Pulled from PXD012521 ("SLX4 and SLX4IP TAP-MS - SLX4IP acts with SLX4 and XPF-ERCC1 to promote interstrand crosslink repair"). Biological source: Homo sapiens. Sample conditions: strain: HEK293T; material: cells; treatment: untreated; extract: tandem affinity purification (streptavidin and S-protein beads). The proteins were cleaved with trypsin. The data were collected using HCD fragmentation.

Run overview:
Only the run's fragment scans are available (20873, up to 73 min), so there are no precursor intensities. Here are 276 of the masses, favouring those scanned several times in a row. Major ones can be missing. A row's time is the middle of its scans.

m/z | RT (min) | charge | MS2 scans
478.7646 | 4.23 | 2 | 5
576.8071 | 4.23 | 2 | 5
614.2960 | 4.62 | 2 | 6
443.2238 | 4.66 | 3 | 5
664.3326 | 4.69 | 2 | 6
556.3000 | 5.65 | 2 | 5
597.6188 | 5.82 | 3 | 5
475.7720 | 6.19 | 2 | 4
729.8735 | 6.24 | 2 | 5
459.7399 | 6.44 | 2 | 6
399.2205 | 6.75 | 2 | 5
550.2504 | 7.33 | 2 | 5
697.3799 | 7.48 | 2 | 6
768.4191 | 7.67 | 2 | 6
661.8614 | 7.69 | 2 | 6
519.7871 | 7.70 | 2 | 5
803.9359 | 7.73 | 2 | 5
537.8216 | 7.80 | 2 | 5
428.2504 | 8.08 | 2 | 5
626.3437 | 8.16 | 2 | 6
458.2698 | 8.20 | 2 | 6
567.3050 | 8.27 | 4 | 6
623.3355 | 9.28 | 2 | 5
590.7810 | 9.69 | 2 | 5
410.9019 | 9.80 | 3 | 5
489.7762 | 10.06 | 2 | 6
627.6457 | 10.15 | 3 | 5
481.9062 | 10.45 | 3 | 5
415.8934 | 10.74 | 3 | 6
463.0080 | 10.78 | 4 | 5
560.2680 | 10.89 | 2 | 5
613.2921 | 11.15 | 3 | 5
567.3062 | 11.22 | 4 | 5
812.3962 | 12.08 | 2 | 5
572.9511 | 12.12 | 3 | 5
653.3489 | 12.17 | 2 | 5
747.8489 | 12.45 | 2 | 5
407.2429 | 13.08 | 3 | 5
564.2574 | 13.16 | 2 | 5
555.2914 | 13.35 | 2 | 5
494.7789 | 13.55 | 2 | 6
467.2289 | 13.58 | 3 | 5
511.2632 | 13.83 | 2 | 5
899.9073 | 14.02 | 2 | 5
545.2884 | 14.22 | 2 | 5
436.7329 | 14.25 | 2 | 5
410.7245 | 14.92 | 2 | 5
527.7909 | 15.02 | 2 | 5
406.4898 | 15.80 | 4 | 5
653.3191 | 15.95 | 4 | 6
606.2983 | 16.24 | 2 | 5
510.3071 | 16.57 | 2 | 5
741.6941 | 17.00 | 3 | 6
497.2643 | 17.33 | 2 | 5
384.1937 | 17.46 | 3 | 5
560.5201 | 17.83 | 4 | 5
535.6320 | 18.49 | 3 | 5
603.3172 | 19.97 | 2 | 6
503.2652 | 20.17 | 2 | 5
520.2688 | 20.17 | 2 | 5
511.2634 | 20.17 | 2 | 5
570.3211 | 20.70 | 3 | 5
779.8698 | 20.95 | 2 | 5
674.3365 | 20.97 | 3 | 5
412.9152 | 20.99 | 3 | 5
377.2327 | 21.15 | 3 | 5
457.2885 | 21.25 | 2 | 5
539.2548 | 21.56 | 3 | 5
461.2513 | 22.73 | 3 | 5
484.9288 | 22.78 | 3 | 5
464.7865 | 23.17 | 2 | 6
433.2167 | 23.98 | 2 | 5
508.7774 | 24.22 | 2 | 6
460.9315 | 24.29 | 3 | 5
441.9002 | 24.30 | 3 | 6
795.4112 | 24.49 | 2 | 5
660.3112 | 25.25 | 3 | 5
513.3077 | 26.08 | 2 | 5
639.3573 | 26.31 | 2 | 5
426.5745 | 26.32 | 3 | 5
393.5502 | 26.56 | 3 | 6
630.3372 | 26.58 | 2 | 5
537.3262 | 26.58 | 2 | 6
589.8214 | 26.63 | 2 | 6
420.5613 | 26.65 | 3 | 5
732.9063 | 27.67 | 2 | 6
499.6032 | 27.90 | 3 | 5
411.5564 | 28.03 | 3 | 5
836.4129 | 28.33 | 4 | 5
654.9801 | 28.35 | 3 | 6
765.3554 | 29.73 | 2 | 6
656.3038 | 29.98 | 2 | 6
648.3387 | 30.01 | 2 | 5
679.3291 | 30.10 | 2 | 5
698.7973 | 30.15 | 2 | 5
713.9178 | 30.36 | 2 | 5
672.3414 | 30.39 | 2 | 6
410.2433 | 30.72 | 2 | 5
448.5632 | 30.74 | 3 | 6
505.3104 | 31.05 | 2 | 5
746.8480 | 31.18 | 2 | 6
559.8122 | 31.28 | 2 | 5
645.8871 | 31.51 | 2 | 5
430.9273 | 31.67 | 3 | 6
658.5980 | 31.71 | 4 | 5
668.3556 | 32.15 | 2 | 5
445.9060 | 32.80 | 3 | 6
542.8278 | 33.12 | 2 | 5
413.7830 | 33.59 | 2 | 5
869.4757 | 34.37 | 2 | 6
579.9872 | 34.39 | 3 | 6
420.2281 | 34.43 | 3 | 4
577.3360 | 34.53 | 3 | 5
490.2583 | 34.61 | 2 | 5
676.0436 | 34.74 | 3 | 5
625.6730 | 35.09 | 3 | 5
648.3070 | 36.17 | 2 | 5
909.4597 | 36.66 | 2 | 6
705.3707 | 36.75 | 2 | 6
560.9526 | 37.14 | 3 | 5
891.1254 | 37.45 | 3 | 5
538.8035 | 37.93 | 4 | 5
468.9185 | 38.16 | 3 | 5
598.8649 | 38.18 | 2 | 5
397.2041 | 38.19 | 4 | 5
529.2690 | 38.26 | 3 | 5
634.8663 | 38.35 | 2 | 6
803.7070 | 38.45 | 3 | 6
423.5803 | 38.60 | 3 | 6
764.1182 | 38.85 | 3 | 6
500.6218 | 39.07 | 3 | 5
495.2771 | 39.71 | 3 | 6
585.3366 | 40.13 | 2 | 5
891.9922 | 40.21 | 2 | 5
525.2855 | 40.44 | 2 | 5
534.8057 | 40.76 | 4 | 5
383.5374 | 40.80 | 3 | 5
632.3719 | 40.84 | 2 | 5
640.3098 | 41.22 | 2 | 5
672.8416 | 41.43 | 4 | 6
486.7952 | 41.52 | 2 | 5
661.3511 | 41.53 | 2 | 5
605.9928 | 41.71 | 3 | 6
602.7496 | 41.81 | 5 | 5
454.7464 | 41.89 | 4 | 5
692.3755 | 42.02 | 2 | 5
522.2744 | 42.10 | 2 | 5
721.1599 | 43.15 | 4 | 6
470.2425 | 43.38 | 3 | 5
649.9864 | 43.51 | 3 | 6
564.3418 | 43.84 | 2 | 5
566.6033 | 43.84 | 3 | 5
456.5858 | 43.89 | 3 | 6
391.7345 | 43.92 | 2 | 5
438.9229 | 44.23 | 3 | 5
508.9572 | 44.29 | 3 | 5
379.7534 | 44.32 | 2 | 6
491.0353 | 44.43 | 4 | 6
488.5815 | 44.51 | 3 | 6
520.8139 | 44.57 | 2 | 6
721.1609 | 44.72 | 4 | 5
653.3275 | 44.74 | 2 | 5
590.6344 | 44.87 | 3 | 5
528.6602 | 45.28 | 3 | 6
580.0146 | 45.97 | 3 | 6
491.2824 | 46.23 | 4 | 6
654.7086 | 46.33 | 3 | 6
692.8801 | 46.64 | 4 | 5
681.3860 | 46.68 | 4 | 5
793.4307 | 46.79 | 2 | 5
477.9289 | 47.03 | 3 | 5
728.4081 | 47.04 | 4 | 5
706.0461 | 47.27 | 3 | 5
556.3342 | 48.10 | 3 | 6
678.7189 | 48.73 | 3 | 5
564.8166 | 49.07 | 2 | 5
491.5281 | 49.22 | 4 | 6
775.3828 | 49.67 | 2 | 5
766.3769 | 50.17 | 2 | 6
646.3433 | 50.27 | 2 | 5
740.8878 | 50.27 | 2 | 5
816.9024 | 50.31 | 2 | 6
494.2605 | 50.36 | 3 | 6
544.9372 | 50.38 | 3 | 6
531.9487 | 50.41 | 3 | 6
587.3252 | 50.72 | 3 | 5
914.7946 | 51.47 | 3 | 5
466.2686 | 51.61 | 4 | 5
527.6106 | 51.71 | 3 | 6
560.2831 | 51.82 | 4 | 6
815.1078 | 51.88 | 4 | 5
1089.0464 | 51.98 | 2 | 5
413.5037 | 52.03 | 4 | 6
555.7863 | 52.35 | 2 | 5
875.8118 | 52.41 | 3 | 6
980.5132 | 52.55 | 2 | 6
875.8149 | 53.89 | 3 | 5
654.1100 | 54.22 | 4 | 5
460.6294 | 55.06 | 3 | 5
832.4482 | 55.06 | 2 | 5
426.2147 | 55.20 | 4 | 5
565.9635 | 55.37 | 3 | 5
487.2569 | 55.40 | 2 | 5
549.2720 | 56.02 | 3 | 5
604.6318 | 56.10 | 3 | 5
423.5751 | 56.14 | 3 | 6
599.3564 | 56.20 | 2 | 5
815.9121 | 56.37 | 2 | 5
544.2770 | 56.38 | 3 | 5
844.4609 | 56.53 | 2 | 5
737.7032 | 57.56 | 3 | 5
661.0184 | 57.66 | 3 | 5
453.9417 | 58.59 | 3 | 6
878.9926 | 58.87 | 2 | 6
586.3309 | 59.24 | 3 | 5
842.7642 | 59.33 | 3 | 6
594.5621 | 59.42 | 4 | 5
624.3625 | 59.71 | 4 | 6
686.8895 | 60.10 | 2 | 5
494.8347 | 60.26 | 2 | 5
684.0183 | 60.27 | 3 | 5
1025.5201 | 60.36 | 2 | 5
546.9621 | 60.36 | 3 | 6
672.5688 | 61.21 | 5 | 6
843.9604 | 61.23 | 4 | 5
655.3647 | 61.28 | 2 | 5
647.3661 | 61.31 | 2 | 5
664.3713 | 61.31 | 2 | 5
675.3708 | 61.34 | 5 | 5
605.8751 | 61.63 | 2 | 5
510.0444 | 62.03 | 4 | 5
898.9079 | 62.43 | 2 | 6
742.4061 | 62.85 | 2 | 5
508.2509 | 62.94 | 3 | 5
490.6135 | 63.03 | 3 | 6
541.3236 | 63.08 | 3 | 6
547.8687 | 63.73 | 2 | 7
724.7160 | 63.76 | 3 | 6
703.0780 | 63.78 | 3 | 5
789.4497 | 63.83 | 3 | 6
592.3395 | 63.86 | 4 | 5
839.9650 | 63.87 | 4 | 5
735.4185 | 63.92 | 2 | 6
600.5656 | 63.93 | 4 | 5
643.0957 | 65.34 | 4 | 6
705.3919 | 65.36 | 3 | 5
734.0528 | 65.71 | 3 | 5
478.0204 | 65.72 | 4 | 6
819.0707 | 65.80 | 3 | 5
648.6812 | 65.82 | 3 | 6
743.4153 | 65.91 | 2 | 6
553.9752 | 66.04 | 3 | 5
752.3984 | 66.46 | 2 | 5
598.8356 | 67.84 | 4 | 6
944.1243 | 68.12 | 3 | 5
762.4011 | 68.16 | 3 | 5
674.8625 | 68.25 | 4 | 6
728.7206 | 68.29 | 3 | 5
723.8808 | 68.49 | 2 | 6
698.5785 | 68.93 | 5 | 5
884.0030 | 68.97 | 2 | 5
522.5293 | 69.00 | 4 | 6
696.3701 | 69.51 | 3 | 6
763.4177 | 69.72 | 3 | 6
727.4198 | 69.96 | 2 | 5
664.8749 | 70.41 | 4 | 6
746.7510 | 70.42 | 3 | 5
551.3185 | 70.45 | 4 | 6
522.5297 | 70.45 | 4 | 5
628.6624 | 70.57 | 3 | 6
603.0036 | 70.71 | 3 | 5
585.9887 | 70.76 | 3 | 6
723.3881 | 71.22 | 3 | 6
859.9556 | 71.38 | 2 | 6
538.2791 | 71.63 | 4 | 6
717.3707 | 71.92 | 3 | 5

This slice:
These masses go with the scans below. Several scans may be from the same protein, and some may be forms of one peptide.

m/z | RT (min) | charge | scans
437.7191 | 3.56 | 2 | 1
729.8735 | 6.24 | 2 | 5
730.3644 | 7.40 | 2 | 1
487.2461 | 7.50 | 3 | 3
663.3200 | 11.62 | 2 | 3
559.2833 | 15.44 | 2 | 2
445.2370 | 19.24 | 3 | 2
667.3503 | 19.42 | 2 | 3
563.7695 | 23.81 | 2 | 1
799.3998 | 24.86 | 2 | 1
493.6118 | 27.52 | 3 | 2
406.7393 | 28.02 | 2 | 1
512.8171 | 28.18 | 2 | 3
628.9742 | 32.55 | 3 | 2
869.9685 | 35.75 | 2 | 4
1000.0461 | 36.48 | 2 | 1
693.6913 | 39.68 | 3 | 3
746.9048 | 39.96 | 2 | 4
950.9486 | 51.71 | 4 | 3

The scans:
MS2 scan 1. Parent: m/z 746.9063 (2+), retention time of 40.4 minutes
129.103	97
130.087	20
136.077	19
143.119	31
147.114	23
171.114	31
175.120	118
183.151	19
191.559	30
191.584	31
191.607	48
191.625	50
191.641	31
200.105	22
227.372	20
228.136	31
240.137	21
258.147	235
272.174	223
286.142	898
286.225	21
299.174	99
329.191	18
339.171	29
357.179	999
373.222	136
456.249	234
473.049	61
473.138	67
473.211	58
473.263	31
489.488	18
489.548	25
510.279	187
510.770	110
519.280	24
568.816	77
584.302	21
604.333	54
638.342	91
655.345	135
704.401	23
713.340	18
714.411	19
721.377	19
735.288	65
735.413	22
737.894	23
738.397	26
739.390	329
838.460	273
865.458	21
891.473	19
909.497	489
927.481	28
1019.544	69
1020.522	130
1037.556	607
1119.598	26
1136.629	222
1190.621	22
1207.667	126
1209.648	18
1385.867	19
Peak annotations: 175.12 y1, 272.17 y2, 373.22 y3, 510.28 y4, 638.34 y5, 739.39 y6, 838.46 y7, 909.50 y8, 1037.56 y9, 519.28 y9++, 1136.63 y10, 568.82 y10++, 1207.67 y11, 604.33 y11++, 286.14 b3, 357.18 b4, 456.25 b5, 584.30 b6, 655.35 b7, 721.38 y6-H2O, 1019.54 y9-H2O, 1020.52 y9-NH3, 510.77 y9-NH3++, 1119.60 y10-NH3, 339.17 b4-H2O, 258.15 a3, 737.89 precursor-H2O++, 143.12 internal GL-CO, 171.11 internal GL, 200.11 internal QA, 228.14 internal VQ, 299.17 internal AVQ, 738.40 precursor-H2O++ iso1
Best candidate: [+27.9949]-SGLAVQAVTQHTPR (confidence 85%)
From: Structure-specific endonuclease subunit SLX4 (SLX4, Q8IY92)

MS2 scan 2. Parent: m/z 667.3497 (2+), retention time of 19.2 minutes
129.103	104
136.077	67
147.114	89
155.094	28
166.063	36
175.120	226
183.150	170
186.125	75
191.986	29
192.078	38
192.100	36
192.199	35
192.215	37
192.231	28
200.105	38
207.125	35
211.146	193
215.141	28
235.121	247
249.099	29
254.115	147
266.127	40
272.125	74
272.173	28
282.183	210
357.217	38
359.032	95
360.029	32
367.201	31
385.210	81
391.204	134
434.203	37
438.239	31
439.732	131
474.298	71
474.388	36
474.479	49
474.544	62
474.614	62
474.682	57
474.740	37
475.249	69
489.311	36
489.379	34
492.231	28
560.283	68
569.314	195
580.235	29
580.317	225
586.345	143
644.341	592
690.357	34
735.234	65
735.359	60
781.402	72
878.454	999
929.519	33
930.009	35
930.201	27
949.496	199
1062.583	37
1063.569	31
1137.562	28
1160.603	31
Peak annotations: 175.12 y1, 434.20 y4, 644.34 y6, 781.40 y7, 391.20 y7++, 878.45 y8, 439.73 y8++, 949.50 y9, 475.25 y9++, 1062.58 y10, 580.32 y11++, 272.13 b3, 385.21 b4, 690.36 b7, 254.12 b3-H2O, 367.20 b4-H2O, 438.24 b5-H2O, 357.22 a4, 183.15 internal PL-CO, 207.13 internal PH-CO, 211.15 internal PL, 235.12 internal PH, 282.18 internal PLA
Best candidate: SSPLAPHPISGDR (confidence 99%)
From: Structure-specific endonuclease subunit SLX4 (SLX4, Q8IY92)

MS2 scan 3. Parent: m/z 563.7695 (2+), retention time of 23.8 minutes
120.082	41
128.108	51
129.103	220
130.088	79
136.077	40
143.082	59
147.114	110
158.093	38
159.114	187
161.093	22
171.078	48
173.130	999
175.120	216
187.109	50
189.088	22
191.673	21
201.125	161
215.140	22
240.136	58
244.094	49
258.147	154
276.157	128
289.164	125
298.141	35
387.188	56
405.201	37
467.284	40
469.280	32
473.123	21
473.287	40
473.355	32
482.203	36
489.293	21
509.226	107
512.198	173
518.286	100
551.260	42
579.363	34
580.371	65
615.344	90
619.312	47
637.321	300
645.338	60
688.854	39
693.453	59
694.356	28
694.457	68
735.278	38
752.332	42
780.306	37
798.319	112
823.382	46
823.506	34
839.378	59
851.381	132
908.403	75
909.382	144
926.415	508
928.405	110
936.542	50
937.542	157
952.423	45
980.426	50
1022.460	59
Peak annotations: 147.11 y1, 276.16 y2, 405.20 y3, 518.29 y4, 615.34 y5, 839.38 y7, 926.42 y8, 201.13 b2, 512.20 b5, 851.38 b8, 980.43 b9, 129.10 y1-H2O, 130.09 y1-NH3, 258.15 y2-H2O, 387.19 y3-H2O, 908.40 y8-H2O, 909.38 y8-NH3, 173.13 a2, 823.38 a8
Best candidate: SISSDPLEEK plus a sodium ion in place of a proton (+21.982 Da), site not determined (confidence 90%)
From: Structure-specific endonuclease subunit SLX4 (SLX4, Q8IY92)

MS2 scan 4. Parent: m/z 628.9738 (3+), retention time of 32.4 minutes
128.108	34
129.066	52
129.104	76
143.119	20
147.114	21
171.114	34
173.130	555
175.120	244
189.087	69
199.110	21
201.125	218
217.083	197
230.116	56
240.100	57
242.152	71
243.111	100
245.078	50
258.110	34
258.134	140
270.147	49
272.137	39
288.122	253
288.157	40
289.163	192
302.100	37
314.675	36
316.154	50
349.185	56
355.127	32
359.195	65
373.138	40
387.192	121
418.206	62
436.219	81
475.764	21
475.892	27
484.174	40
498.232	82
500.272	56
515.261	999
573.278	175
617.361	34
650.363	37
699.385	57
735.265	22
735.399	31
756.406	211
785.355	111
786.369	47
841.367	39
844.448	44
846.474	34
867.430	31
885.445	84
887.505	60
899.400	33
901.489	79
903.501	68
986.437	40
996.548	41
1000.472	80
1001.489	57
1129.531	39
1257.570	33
Peak annotations: 175.12 y1, 289.16 y2, 418.21 y3, 515.26 y4, 258.13 y4++, 314.68 y5++, 699.39 y6, 756.41 y7, 1129.53 y10, 217.08 b2, 288.12 b3, 387.19 b4, 500.27 b5, 885.45 b8, 1000.47 b9, 1257.57 b12, 272.14 y2-NH3, 498.23 y4-NH3, 867.43 b8-H2O, 189.09 a2, 359.20 a4, 129.07 internal GA, 143.12 internal AV-CO, 171.11 internal AV, 230.12 internal QE-CO, 240.10 internal QE-H2O, 242.15 internal LQ, 245.08 internal ED, 258.11 internal QE, 302.10 internal DEG, 355.13 internal QED-H2O, 373.14 internal QED
Best candidate: SEAVLQQEDEGALPENR (confidence 99%)
From: Structure-specific endonuclease subunit SLX4 (SLX4, Q8IY92)

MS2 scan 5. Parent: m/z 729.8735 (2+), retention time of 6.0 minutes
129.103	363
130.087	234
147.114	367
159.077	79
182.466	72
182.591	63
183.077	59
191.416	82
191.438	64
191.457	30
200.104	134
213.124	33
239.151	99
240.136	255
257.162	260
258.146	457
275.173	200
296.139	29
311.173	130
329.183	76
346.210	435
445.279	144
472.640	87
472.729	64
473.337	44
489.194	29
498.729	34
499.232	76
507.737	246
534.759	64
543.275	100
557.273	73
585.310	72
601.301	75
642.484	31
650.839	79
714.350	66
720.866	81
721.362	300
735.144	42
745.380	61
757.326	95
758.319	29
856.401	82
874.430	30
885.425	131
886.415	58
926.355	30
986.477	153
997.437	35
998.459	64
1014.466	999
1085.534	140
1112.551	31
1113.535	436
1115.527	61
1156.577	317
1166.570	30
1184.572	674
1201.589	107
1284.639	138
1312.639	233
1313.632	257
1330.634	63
Peak annotations: 147.11 y1, 275.17 y2, 346.21 y3, 445.28 y4, 745.38 y7, 874.43 y8, 1201.59 y11, 601.30 y11++, 650.84 y12++, 159.08 b2, 258.15 b3, 585.31 b6, 714.35 b7, 885.43 b9, 1014.47 b10, 507.74 b10++, 1113.54 b11, 557.27 b11++, 1184.57 b12, 1312.64 b13, 129.10 y1-H2O, 130.09 y1-NH3, 257.16 y2-H2O, 329.18 y3-NH3, 240.14 b3-H2O, 997.44 b10-NH3, 498.73 b10-H2O++, 1166.57 b12-H2O, 986.48 a10, 1085.53 a11, 1156.58 a12, 1284.64 a13, 720.87 precursor-H2O++, 721.36 precursor-NH3++, 200.10 internal AQ, 1313.63 b13 iso1
Best candidate: ASVGNREGNEVAQK (confidence 99%)
From: Structure-specific endonuclease subunit SLX4 (SLX4, Q8IY92)

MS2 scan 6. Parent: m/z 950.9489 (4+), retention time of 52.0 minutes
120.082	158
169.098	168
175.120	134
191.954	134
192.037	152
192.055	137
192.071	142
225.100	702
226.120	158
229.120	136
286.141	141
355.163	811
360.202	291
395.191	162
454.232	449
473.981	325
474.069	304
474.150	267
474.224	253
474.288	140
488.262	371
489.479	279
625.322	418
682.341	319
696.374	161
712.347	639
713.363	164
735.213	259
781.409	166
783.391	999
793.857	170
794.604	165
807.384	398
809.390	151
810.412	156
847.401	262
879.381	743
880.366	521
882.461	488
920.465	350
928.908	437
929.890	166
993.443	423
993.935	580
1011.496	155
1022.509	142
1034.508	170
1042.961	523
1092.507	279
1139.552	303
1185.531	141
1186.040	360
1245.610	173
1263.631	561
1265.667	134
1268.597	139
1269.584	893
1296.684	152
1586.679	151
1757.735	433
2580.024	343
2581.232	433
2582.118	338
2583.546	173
Peak annotations: 175.12 y1, 360.20 y3, 488.26 y4, 625.32 y5, 712.35 y6, 783.39 y7, 882.46 y8, 1011.50 y9, 1139.55 y10, 1268.60 y11, 1757.74 y16, 879.38 y16++, 928.91 y17++, 993.44 y18++, 1042.96 y19++, 1092.51 y20++, 1185.53 y22++, 1269.58 y24++, 225.10 b2, 807.38 b8, 920.47 b9, 1034.51 b10, 1263.63 b12, 809.39 b16++, 1022.51 b20++, 395.19 b8-H2O++, 1245.61 b12-H2O, 169.10 internal PA, 226.12 internal PAG, 229.12 internal EV, 286.14 internal GEV, 355.16 internal PAGE, 454.23 internal PAGEV, 120.08 F immonium, 1186.04 y22++ iso1
Best candidate: HSPPGPSFLNQTPAGEVVEVGDSDDEQEVASHQANR (confidence 99%)
From: Structure-specific endonuclease subunit SLX4 (SLX4, Q8IY92)

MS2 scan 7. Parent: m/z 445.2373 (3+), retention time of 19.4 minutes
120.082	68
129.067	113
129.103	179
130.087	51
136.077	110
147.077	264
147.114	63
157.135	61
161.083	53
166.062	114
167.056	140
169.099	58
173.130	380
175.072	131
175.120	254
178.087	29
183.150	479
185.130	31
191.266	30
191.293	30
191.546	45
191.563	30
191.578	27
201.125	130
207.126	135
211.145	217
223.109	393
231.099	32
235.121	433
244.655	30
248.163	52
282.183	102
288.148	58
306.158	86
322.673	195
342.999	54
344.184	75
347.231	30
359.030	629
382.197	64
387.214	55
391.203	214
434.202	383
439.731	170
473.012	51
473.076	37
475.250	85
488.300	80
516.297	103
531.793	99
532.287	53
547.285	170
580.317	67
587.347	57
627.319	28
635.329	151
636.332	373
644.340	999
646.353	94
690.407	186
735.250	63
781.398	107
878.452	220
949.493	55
The same neutral mass as scan 2, at another charge and at about the same time. The peaks in common include that scan's y6, y7, y7++, y8, y8++, y9, y9++ and y11++.
Peak annotations: 175.12 y1, 434.20 y4, 547.29 y5, 644.34 y6, 322.67 y6++, 781.40 y7, 391.20 y7++, 878.45 y8, 439.73 y8++, 949.49 y9, 475.25 y9++, 531.79 y10++, 580.32 y11++, 387.21 y11+++, 175.07 b2, 627.32 y6-NH3, 382.20 y7-H2O++, 147.08 a2, 282.18 internal PLA, 306.16 internal APH, 516.30 internal PLAPH, 532.29 internal PHPIS
Best candidate: SSPLAPHPISGDR (confidence 99%)
From: Structure-specific endonuclease subunit SLX4 (SLX4, Q8IY92)

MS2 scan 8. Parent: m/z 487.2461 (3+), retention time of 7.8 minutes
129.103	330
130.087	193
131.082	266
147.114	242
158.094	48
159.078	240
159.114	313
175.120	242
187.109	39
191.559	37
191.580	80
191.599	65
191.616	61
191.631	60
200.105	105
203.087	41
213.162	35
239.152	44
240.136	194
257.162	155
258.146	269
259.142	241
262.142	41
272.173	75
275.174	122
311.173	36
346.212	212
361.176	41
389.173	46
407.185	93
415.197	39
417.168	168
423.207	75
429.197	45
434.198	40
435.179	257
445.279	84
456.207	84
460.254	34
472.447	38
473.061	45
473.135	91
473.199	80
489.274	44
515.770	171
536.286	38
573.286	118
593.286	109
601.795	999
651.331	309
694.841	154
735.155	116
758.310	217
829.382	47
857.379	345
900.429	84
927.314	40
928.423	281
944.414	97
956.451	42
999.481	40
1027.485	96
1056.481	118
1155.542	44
Against scan 5, the neutral mass is about 0.98 Da heavier. Shared peaks include scan 5's b2, b3, y1, y2, y3 and y4. Shifted by that mass, divided by the ion's charge: scan 5's y11++ to 601.80, y12++ to 651.33.
Peak annotations: 147.11 y1, 275.17 y2, 346.21 y3, 445.28 y4, 515.77 y9++, 573.29 y10++, 601.80 y11++, 651.33 y12++, 694.84 y13++, 159.08 b2, 258.15 b3, 593.29 b12++, 129.10 y1-H2O, 130.09 y1-NH3, 257.16 y2-H2O, 240.14 b3-H2O, 131.08 a2, 159.11 internal SV-CO, 187.11 internal SV, 200.11 internal AQ
Best candidate: ASVGN[+0.9840]REGNEVAQK (confidence 85%); ASVGNREGN[+0.9840]EVAQK (confidence 15%)
From: Structure-specific endonuclease subunit SLX4 (SLX4, Q8IY92)

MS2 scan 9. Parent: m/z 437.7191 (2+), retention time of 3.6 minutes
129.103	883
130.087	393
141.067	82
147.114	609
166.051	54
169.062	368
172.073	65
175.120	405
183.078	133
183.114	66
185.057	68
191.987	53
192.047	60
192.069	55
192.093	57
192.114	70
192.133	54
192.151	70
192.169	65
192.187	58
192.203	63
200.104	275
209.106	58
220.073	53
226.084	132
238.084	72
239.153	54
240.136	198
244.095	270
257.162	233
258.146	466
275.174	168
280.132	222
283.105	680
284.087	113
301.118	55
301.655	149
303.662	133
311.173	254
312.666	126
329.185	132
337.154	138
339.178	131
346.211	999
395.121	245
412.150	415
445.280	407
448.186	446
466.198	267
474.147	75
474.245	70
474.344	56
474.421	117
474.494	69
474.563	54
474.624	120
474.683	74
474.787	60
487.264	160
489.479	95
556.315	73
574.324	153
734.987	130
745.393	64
Relative to scan 5, the neutral mass is about 584.31 Da lighter. Recurring here: scan 5's y1, y2, y3, y4 and y7. Moved by the same mass: that scan's b9 to 301.12 (b3 here).
Peak annotations: 147.11 y1, 275.17 y2, 346.21 y3, 445.28 y4, 574.32 y5, 745.39 y7, 301.12 b3, 129.10 y1-H2O, 130.09 y1-NH3, 257.16 y2-H2O, 258.15 y2-NH3, 329.19 y3-NH3, 556.32 y5-H2O, 169.06 b2-H2O, 283.11 b3-H2O, 284.09 b3-NH3, 412.15 b4-H2O, 172.07 internal GN, 200.10 internal AQ, 226.08 internal NE-H2O, 244.10 internal NE
Best candidate: EGNEVAQK (confidence 99%)
From: Structure-specific endonuclease subunit SLX4 (SLX4, Q8IY92)

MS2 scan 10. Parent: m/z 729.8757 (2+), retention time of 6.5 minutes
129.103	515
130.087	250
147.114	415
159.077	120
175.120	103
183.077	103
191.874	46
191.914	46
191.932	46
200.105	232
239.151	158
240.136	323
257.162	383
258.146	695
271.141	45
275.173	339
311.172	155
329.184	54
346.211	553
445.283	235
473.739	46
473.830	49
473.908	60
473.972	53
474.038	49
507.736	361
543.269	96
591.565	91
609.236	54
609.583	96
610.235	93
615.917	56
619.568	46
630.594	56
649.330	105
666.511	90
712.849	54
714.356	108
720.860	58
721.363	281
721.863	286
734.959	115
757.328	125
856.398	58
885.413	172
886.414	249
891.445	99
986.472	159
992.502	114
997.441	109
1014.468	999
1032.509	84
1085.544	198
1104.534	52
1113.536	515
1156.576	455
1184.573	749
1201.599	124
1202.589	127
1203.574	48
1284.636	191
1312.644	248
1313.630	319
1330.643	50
The same precursor as scan 5. The peaks in common include that scan's b11, b12, b13, y1, y2, y3, y4 and y11.
Peak annotations: 147.11 y1, 275.17 y2, 346.21 y3, 445.28 y4, 1201.60 y11, 159.08 b2, 258.15 b3, 714.36 b7, 1014.47 b10, 507.74 b10++, 1113.54 b11, 1184.57 b12, 1312.64 b13, 129.10 y1-H2O, 130.09 y1-NH3, 257.16 y2-H2O, 329.18 y3-NH3, 240.14 b3-H2O, 997.44 b10-NH3, 986.47 a10, 1085.54 a11, 1156.58 a12, 1284.64 a13, 721.36 precursor-NH3++, 200.11 internal AQ, 271.14 internal VGN, 721.86 precursor-NH3++ iso1
Best candidate: ASVGNREGNEVAQK (confidence 99%)
From: Structure-specific endonuclease subunit SLX4 (SLX4, Q8IY92)

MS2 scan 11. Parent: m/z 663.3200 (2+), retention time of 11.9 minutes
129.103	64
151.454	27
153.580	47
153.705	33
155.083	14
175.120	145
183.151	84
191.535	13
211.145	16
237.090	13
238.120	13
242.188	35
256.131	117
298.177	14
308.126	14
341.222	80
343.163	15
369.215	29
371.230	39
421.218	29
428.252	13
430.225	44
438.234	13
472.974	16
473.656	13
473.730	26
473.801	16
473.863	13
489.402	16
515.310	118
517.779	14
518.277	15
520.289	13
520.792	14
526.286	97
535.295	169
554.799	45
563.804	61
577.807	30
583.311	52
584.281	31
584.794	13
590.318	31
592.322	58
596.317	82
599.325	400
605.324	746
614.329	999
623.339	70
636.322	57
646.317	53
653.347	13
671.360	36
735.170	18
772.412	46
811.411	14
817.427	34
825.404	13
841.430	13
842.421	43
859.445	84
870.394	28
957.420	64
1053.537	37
Peak annotations: 175.12 y1, 515.31 y4, 870.39 y7, 957.42 y8, 584.28 y10++, 256.13 b3, 369.22 b4, 671.36 y6-H3PO4, 772.41 y7-H3PO4, 859.45 y8-H3PO4, 430.23 y8-H3PO4++, 535.30 y10-H3PO4++, 563.80 y11-H3PO4++, 238.12 b3-H2O, 438.23 b5-H2O, 1053.54 b11-H3PO4, 341.22 a4, 614.33 precursor-H3PO4++, 155.08 internal GP, 183.15 internal PL-CO, 211.15 internal PL, 298.18 internal PLS
Best candidate: TGPLSTSS[+79.9663]PSRR (confidence 70%); TGPLSTS[+79.9663]SPSRR (confidence 20%)
From: Structure-specific endonuclease subunit SLX4 (SLX4, Q8IY92)

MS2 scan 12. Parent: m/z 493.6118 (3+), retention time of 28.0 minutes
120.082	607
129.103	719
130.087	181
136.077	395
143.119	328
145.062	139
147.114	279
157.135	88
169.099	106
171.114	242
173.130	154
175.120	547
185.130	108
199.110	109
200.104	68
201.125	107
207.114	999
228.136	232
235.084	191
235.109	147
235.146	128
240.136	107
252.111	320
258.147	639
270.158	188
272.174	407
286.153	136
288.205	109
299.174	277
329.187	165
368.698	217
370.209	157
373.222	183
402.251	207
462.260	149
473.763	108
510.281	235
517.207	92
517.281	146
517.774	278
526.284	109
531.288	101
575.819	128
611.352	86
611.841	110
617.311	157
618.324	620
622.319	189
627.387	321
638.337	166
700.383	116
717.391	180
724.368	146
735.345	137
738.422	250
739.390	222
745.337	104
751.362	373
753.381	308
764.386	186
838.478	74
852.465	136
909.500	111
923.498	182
Peak annotations: none
Best candidate: no confident match

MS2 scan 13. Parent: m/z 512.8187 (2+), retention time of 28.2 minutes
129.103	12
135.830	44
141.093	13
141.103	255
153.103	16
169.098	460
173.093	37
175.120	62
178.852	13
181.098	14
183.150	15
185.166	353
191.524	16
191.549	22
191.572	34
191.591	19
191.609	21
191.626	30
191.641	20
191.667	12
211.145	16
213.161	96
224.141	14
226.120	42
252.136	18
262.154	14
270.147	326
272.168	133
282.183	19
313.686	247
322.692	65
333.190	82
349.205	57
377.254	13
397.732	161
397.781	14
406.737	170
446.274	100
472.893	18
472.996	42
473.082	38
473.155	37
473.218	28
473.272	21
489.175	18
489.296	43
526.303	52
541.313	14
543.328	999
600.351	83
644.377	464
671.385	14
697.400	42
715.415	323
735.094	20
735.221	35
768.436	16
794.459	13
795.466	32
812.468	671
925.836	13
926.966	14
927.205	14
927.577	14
Peak annotations: 175.12 y1, 262.15 y2, 333.19 y3, 446.27 y4, 543.33 y5, 272.17 y5++, 644.38 y6, 322.69 y6++, 715.42 y7, 812.47 y8, 406.74 y8++, 213.16 b2, 526.30 y5-NH3, 313.69 y6-H2O++, 697.40 y7-H2O, 349.21 y7-H2O++, 794.46 y8-H2O, 397.73 y8-H2O++, 185.17 a2, 141.10 internal PA-CO, 169.10 internal PA, 173.09 internal AT, 183.15 internal PL-CO, 211.15 internal PL, 252.14 internal PAT-H2O, 270.15 internal PAT, 282.18 internal PLA
Best candidate: LVPATPLASR (confidence 99%)
From: Structure-specific endonuclease subunit SLX4 (SLX4, Q8IY92)

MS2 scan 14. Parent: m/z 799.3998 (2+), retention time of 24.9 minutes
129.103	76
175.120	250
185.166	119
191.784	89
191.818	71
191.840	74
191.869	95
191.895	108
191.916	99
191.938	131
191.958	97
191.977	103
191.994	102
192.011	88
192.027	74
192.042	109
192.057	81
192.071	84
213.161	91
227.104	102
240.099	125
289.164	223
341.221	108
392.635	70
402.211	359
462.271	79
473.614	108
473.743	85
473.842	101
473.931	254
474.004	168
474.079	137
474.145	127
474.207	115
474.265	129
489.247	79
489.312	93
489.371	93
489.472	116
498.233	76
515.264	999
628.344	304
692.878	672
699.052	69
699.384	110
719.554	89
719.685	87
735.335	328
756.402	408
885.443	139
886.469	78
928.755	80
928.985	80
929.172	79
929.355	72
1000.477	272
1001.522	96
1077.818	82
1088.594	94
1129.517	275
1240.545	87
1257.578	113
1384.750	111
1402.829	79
Compared with scan 4, the neutral mass is about 287.11 Da lighter. The peaks in common include that scan's y1, y2, y4, y6, y7 and y10. Moved by the same mass: scan 4's b5 to 213.16 (b2 here).
Peak annotations: 175.12 y1, 289.16 y2, 515.26 y4, 628.34 y5, 699.38 y6, 756.40 y7, 885.44 y8, 1000.48 y9, 1129.52 y10, 1257.58 y11, 213.16 b2, 341.22 b3, 498.23 y4-NH3, 1240.55 y11-NH3, 185.17 a2
Best candidate: VLQQEDEGALPENR (confidence 99%)
From: Structure-specific endonuclease subunit SLX4 (SLX4, Q8IY92)

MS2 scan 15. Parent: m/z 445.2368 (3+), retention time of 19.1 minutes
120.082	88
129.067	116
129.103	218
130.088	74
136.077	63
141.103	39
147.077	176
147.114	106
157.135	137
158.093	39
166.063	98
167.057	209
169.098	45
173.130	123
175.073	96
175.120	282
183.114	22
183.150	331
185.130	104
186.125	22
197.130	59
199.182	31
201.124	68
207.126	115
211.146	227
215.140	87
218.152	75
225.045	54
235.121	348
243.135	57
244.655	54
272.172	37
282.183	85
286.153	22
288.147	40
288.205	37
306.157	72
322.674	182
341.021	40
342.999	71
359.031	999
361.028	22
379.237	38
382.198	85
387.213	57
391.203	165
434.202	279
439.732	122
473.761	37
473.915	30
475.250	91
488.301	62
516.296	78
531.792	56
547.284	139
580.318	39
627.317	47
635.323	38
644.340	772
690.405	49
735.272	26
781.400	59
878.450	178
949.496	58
The same precursor as scan 7 and at about the same time. Shared peaks include scan 7's y7++, y8, y8++, y9, y9++, y10++, y11++ and y11+++.
Peak annotations: 175.12 y1, 434.20 y4, 547.28 y5, 644.34 y6, 322.67 y6++, 781.40 y7, 391.20 y7++, 878.45 y8, 439.73 y8++, 949.50 y9, 475.25 y9++, 531.79 y10++, 580.32 y11++, 387.21 y11+++, 175.07 b2, 158.09 y1-NH3, 627.32 y6-NH3, 382.20 y7-H2O++, 147.08 a2, 282.18 internal PLA, 306.16 internal APH, 379.24 internal PLAP, 516.30 internal PLAPH
Best candidate: SSPLAPHPISGDR (confidence 99%)
From: Structure-specific endonuclease subunit SLX4 (SLX4, Q8IY92)

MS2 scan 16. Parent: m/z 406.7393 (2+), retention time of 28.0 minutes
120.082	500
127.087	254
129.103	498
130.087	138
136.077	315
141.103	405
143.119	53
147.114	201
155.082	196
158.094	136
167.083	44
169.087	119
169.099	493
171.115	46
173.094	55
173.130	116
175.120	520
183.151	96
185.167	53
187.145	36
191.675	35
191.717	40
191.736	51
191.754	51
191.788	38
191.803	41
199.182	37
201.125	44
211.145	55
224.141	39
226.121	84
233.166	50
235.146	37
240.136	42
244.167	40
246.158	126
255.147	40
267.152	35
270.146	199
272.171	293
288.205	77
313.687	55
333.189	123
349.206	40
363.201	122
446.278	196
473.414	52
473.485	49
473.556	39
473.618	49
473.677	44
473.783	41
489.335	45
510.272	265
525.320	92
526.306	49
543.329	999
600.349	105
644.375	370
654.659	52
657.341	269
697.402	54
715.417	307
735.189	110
Relative to scan 13, the neutral mass is about 212.16 Da lighter. Shared peaks include that scan's y1, y3, y4, y5, y5++, y6 and y7.
Peak annotations: 175.12 y1, 333.19 y3, 446.28 y4, 543.33 y5, 272.17 y5++, 644.38 y6, 715.42 y7, 169.10 b2, 270.15 b3, 158.09 y1-NH3, 525.32 y5-H2O, 526.31 y5-NH3, 313.69 y6-H2O++, 697.40 y7-H2O, 349.21 y7-H2O++, 141.10 a2, 155.08 internal AT-H2O, 173.09 internal AT, 183.15 internal PL-CO, 211.15 internal PL
Best candidate: PATPLASR (confidence 98%)
From: Structure-specific endonuclease subunit SLX4 (SLX4, Q8IY92)

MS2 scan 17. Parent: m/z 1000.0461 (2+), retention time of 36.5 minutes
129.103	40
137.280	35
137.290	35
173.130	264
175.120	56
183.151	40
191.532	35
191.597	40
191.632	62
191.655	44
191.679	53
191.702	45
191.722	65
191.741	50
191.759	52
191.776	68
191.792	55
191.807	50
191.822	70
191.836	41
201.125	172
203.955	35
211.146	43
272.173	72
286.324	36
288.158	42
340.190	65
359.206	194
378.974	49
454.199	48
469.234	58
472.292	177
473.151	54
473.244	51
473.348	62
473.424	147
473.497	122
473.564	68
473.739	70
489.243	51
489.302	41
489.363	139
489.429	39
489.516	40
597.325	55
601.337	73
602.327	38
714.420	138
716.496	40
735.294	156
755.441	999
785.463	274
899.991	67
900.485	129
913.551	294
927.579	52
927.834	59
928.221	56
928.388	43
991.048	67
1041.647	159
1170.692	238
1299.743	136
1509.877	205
Peak annotations: 175.12 y1, 272.17 y2, 359.21 y3, 472.29 y4, 601.34 y5, 714.42 y6, 785.46 y7, 913.55 y8, 1041.65 y9, 1170.69 y10, 1299.74 y11, 1509.88 y13, 755.44 y13++, 899.99 y16++, 201.13 b2, 288.16 b3, 173.13 a2, 991.05 precursor-H2O++, 183.15 internal PL-CO, 211.15 internal PL, 340.19 internal PLE, 469.23 internal PLEE, 597.33 internal PLEEK, 900.49 y16++ iso1
Best candidate: SISSDPLEEKKALEISPR (confidence 99%)
From: Structure-specific endonuclease subunit SLX4 (SLX4, Q8IY92)

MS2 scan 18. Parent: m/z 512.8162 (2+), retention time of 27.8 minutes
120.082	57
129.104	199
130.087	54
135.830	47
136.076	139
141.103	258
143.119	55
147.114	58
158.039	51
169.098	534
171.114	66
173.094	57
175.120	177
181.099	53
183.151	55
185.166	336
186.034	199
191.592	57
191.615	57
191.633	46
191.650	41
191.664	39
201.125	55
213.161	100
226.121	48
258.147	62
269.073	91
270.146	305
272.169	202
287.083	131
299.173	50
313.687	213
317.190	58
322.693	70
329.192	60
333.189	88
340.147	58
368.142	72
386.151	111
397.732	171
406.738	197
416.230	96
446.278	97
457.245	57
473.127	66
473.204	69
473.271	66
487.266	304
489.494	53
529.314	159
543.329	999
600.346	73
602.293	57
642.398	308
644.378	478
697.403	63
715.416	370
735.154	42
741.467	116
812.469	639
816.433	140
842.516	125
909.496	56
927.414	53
The same precursor as scan 13 and at about the same time. Shared peaks include scan 13's y4, y5, y5++, y6, y6++, y7, y8 and y8++.
Peak annotations: 175.12 y1, 333.19 y3, 446.28 y4, 543.33 y5, 272.17 y5++, 644.38 y6, 322.69 y6++, 715.42 y7, 812.47 y8, 406.74 y8++, 213.16 b2, 313.69 y6-H2O++, 697.40 y7-H2O, 397.73 y8-H2O++, 185.17 a2, 141.10 internal PA-CO, 169.10 internal PA, 173.09 internal AT, 270.15 internal PAT
Best candidate: LVPATPLASR (confidence 99%)
From: Structure-specific endonuclease subunit SLX4 (SLX4, Q8IY92)

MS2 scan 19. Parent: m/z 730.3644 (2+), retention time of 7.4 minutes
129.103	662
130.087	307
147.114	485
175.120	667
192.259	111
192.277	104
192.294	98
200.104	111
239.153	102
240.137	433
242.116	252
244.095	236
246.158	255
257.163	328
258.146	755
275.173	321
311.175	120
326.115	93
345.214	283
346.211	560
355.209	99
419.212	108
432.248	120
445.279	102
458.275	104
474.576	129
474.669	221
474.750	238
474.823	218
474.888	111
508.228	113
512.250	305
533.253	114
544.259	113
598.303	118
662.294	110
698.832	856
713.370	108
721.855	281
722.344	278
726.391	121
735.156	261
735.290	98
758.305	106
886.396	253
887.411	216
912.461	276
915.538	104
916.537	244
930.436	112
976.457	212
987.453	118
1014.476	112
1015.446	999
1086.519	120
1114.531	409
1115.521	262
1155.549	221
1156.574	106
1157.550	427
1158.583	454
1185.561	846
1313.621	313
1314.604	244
Peak annotations: 147.11 y1, 275.17 y2, 346.21 y3, 445.28 y4, 258.15 b3, 886.40 b9, 1015.45 b10, 508.23 b10++, 1114.53 b11, 1185.56 b12, 1313.62 b13, 129.10 y1-H2O, 130.09 y1-NH3, 257.16 y2-H2O, 240.14 b3-H2O, 987.45 a10, 1086.52 a11, 721.86 precursor-NH3++
Best candidate: ASVGNREGN[+0.9840]EVAQK (confidence 45%); ASVGN[+0.9840]REGNEVAQK (confidence 35%)
From: Structure-specific endonuclease subunit SLX4 (SLX4, Q8IY92), if the peptide is right

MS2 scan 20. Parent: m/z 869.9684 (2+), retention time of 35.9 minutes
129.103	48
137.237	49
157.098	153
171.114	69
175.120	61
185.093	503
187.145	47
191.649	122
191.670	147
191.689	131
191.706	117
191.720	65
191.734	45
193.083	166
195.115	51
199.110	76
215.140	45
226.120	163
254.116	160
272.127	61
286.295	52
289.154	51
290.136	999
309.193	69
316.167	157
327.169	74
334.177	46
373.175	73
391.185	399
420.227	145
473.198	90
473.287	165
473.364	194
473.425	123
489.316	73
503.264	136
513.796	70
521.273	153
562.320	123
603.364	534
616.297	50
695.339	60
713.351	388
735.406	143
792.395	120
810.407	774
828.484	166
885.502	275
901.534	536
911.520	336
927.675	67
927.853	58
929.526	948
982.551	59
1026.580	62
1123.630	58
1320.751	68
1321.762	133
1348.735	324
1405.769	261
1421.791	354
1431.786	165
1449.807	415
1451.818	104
Peak annotations: 193.08 y2, 290.14 y3, 391.19 y4, 616.30 y6, 713.35 y7, 810.41 y8, 1405.77 y13, 334.18 b3, 603.36 b5, 828.48 b7, 929.53 b8, 1026.58 b9, 513.80 b9++, 1123.63 b10, 562.32 b10++, 1348.74 b12, 1449.81 b13, 272.13 y3-H2O, 373.18 y4-H2O, 695.34 y7-H2O, 792.40 y8-H2O, 316.17 b3-H2O, 911.52 b8-H2O, 1431.79 b13-H2O, 901.53 a8, 1320.75 a12, 1421.79 a13, 157.10 internal PS-CO, 171.11 internal TP-CO, 185.09 internal PS, 195.12 internal PP, 199.11 internal TP, 226.12 internal PQ, 327.17 internal PQT, 420.23 internal PPPQ, 521.27 internal PQTPP
Best candidate: FSVIRPQTPPPQTPSS (confidence 99%)
From: Structure-specific endonuclease subunit SLX4 (SLX4, Q8IY92)

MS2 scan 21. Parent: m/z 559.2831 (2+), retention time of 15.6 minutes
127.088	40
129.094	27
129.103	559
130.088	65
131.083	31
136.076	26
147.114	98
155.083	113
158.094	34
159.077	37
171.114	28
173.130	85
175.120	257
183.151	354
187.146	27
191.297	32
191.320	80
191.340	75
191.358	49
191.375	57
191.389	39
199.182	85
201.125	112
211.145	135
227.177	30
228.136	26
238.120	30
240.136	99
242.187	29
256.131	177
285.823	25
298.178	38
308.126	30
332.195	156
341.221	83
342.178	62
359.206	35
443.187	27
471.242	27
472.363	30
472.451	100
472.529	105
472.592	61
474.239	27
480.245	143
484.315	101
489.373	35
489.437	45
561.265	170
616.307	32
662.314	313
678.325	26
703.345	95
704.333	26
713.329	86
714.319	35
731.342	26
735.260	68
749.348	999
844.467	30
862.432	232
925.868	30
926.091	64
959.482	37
Peak annotations: 175.12 y1, 359.21 y3, 561.27 y5, 662.31 y6, 749.35 y7, 862.43 y8, 959.48 y9, 480.25 y9++, 159.08 b2, 256.13 b3, 158.09 y1-NH3, 342.18 y3-NH3, 731.34 y7-H2O, 471.24 y9-H2O++, 238.12 b3-H2O, 131.08 a2, 228.14 a3, 127.09 internal GP-CO, 155.08 internal GP, 173.13 internal LS-CO, 183.15 internal PL-CO, 201.13 internal LS, 211.15 internal PL, 298.18 internal PLS
Best candidate: TGPLSTSS[+27.9949]PSR (confidence 75%); TGPLSTS[+27.9949]SPSR (confidence 10%)
From: Structure-specific endonuclease subunit SLX4 (SLX4, Q8IY92)

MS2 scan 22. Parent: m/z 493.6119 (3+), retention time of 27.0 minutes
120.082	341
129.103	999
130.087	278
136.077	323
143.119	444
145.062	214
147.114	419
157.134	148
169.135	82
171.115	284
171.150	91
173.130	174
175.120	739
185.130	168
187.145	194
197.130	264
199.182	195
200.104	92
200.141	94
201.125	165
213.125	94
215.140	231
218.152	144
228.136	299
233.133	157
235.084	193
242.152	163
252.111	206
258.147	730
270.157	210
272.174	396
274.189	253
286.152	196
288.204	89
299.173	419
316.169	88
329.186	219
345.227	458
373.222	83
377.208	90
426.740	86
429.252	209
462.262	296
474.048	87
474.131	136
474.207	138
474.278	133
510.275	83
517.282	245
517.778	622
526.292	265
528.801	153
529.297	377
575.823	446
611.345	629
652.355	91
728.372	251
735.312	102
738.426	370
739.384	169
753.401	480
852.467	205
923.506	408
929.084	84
Peak annotations: none
Best candidate: no reliable match

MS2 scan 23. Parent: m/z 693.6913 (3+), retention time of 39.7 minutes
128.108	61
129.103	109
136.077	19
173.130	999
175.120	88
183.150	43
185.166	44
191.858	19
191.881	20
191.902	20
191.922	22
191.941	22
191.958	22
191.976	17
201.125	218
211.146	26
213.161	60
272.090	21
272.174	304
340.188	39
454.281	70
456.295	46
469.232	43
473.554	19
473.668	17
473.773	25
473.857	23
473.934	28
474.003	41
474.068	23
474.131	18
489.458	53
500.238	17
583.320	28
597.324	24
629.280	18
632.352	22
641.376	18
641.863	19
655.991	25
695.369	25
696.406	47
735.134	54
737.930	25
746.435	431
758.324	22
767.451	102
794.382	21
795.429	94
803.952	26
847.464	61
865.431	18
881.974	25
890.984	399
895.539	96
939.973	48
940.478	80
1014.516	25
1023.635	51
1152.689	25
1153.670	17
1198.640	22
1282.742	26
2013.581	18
Against scan 17, this peptide measures about 79.97 Da heavier. Recurring here: that scan's b2, y1 and y2. Shifted by that mass, divided by the ion's charge: that scan's y6 to 794.38, y7 to 865.43, y13++ to 795.43, y16++ to 939.97.
Peak annotations: 175.12 y1, 272.17 y2, 794.38 y6, 865.43 y7, 795.43 y13++, 939.97 y16++, 201.13 b2, 454.28 y4-H3PO4, 583.32 y5-H3PO4, 696.41 y6-H3PO4, 767.45 y7-H3PO4, 895.54 y8-H3PO4, 1023.64 y9-H3PO4, 1152.69 y10-H3PO4, 641.38 y11-H3PO4++, 746.44 y13-H3PO4++, 803.95 y14-H3PO4++, 847.46 y15-H3PO4++, 890.98 y16-H3PO4++, 173.13 a2, 183.15 internal PL-CO, 211.15 internal PL, 340.19 internal PLE, 469.23 internal PLEE, 940.48 y16++ iso1
Best candidate: SISSDPLEEKKALEIS[+79.9663]PR (confidence 95%)
From: Structure-specific endonuclease subunit SLX4 (SLX4, Q8IY92)

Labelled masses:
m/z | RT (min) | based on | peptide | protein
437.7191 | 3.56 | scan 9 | EGNEVAQK | SLX4
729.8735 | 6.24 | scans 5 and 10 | ASVGNREGNEVAQK | SLX4
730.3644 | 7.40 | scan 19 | ASVGNREGN[+0.9840]EVAQK (only a guess) | SLX4, if the peptide is right
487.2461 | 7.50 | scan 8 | ASVGN[+0.9840]REGNEVAQK (site uncertain) | SLX4
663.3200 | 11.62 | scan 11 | TGPLSTSS[+79.9663]PSRR (site uncertain) | SLX4
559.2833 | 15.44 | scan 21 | TGPLSTSS[+27.9949]PSR (site uncertain) | SLX4
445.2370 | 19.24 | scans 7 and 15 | SSPLAPHPISGDR | SLX4
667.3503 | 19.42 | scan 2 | SSPLAPHPISGDR | SLX4
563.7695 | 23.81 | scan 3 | SISSDPLEEK + a sodium ion in place of a proton (+21.982 Da) (site open) | SLX4
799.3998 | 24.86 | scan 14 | VLQQEDEGALPENR | SLX4
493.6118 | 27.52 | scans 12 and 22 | no label | -
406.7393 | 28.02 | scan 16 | PATPLASR | SLX4
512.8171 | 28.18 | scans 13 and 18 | LVPATPLASR | SLX4
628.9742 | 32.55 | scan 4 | SEAVLQQEDEGALPENR | SLX4
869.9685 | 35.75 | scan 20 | FSVIRPQTPPPQTPSS | SLX4
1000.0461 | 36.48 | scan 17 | SISSDPLEEKKALEISPR | SLX4
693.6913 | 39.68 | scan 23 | SISSDPLEEKKALEIS[+79.9663]PR | SLX4
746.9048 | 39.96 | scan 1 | [+27.9949]-SGLAVQAVTQHTPR | SLX4
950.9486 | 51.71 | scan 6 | HSPPGPSFLNQTPAGEVVEVGDSDDEQEVASHQANR | SLX4

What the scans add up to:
- Scans 1, 2, 3, 4, 5, 6, 7, 8, 9, 10, 11, 13, 14, 15, 16, 17, 18, 20, 21 and 23: 14 peptides of Structure-specific endonuclease subunit SLX4 (SLX4, Q8IY92). These scans cover residues 1170-1187, 1210-1226, 1256-1265, 1280-1323, 1354-1366, 1376-1411 and 1446-1457 of its 1834 residues. Scan 19 may belong here too.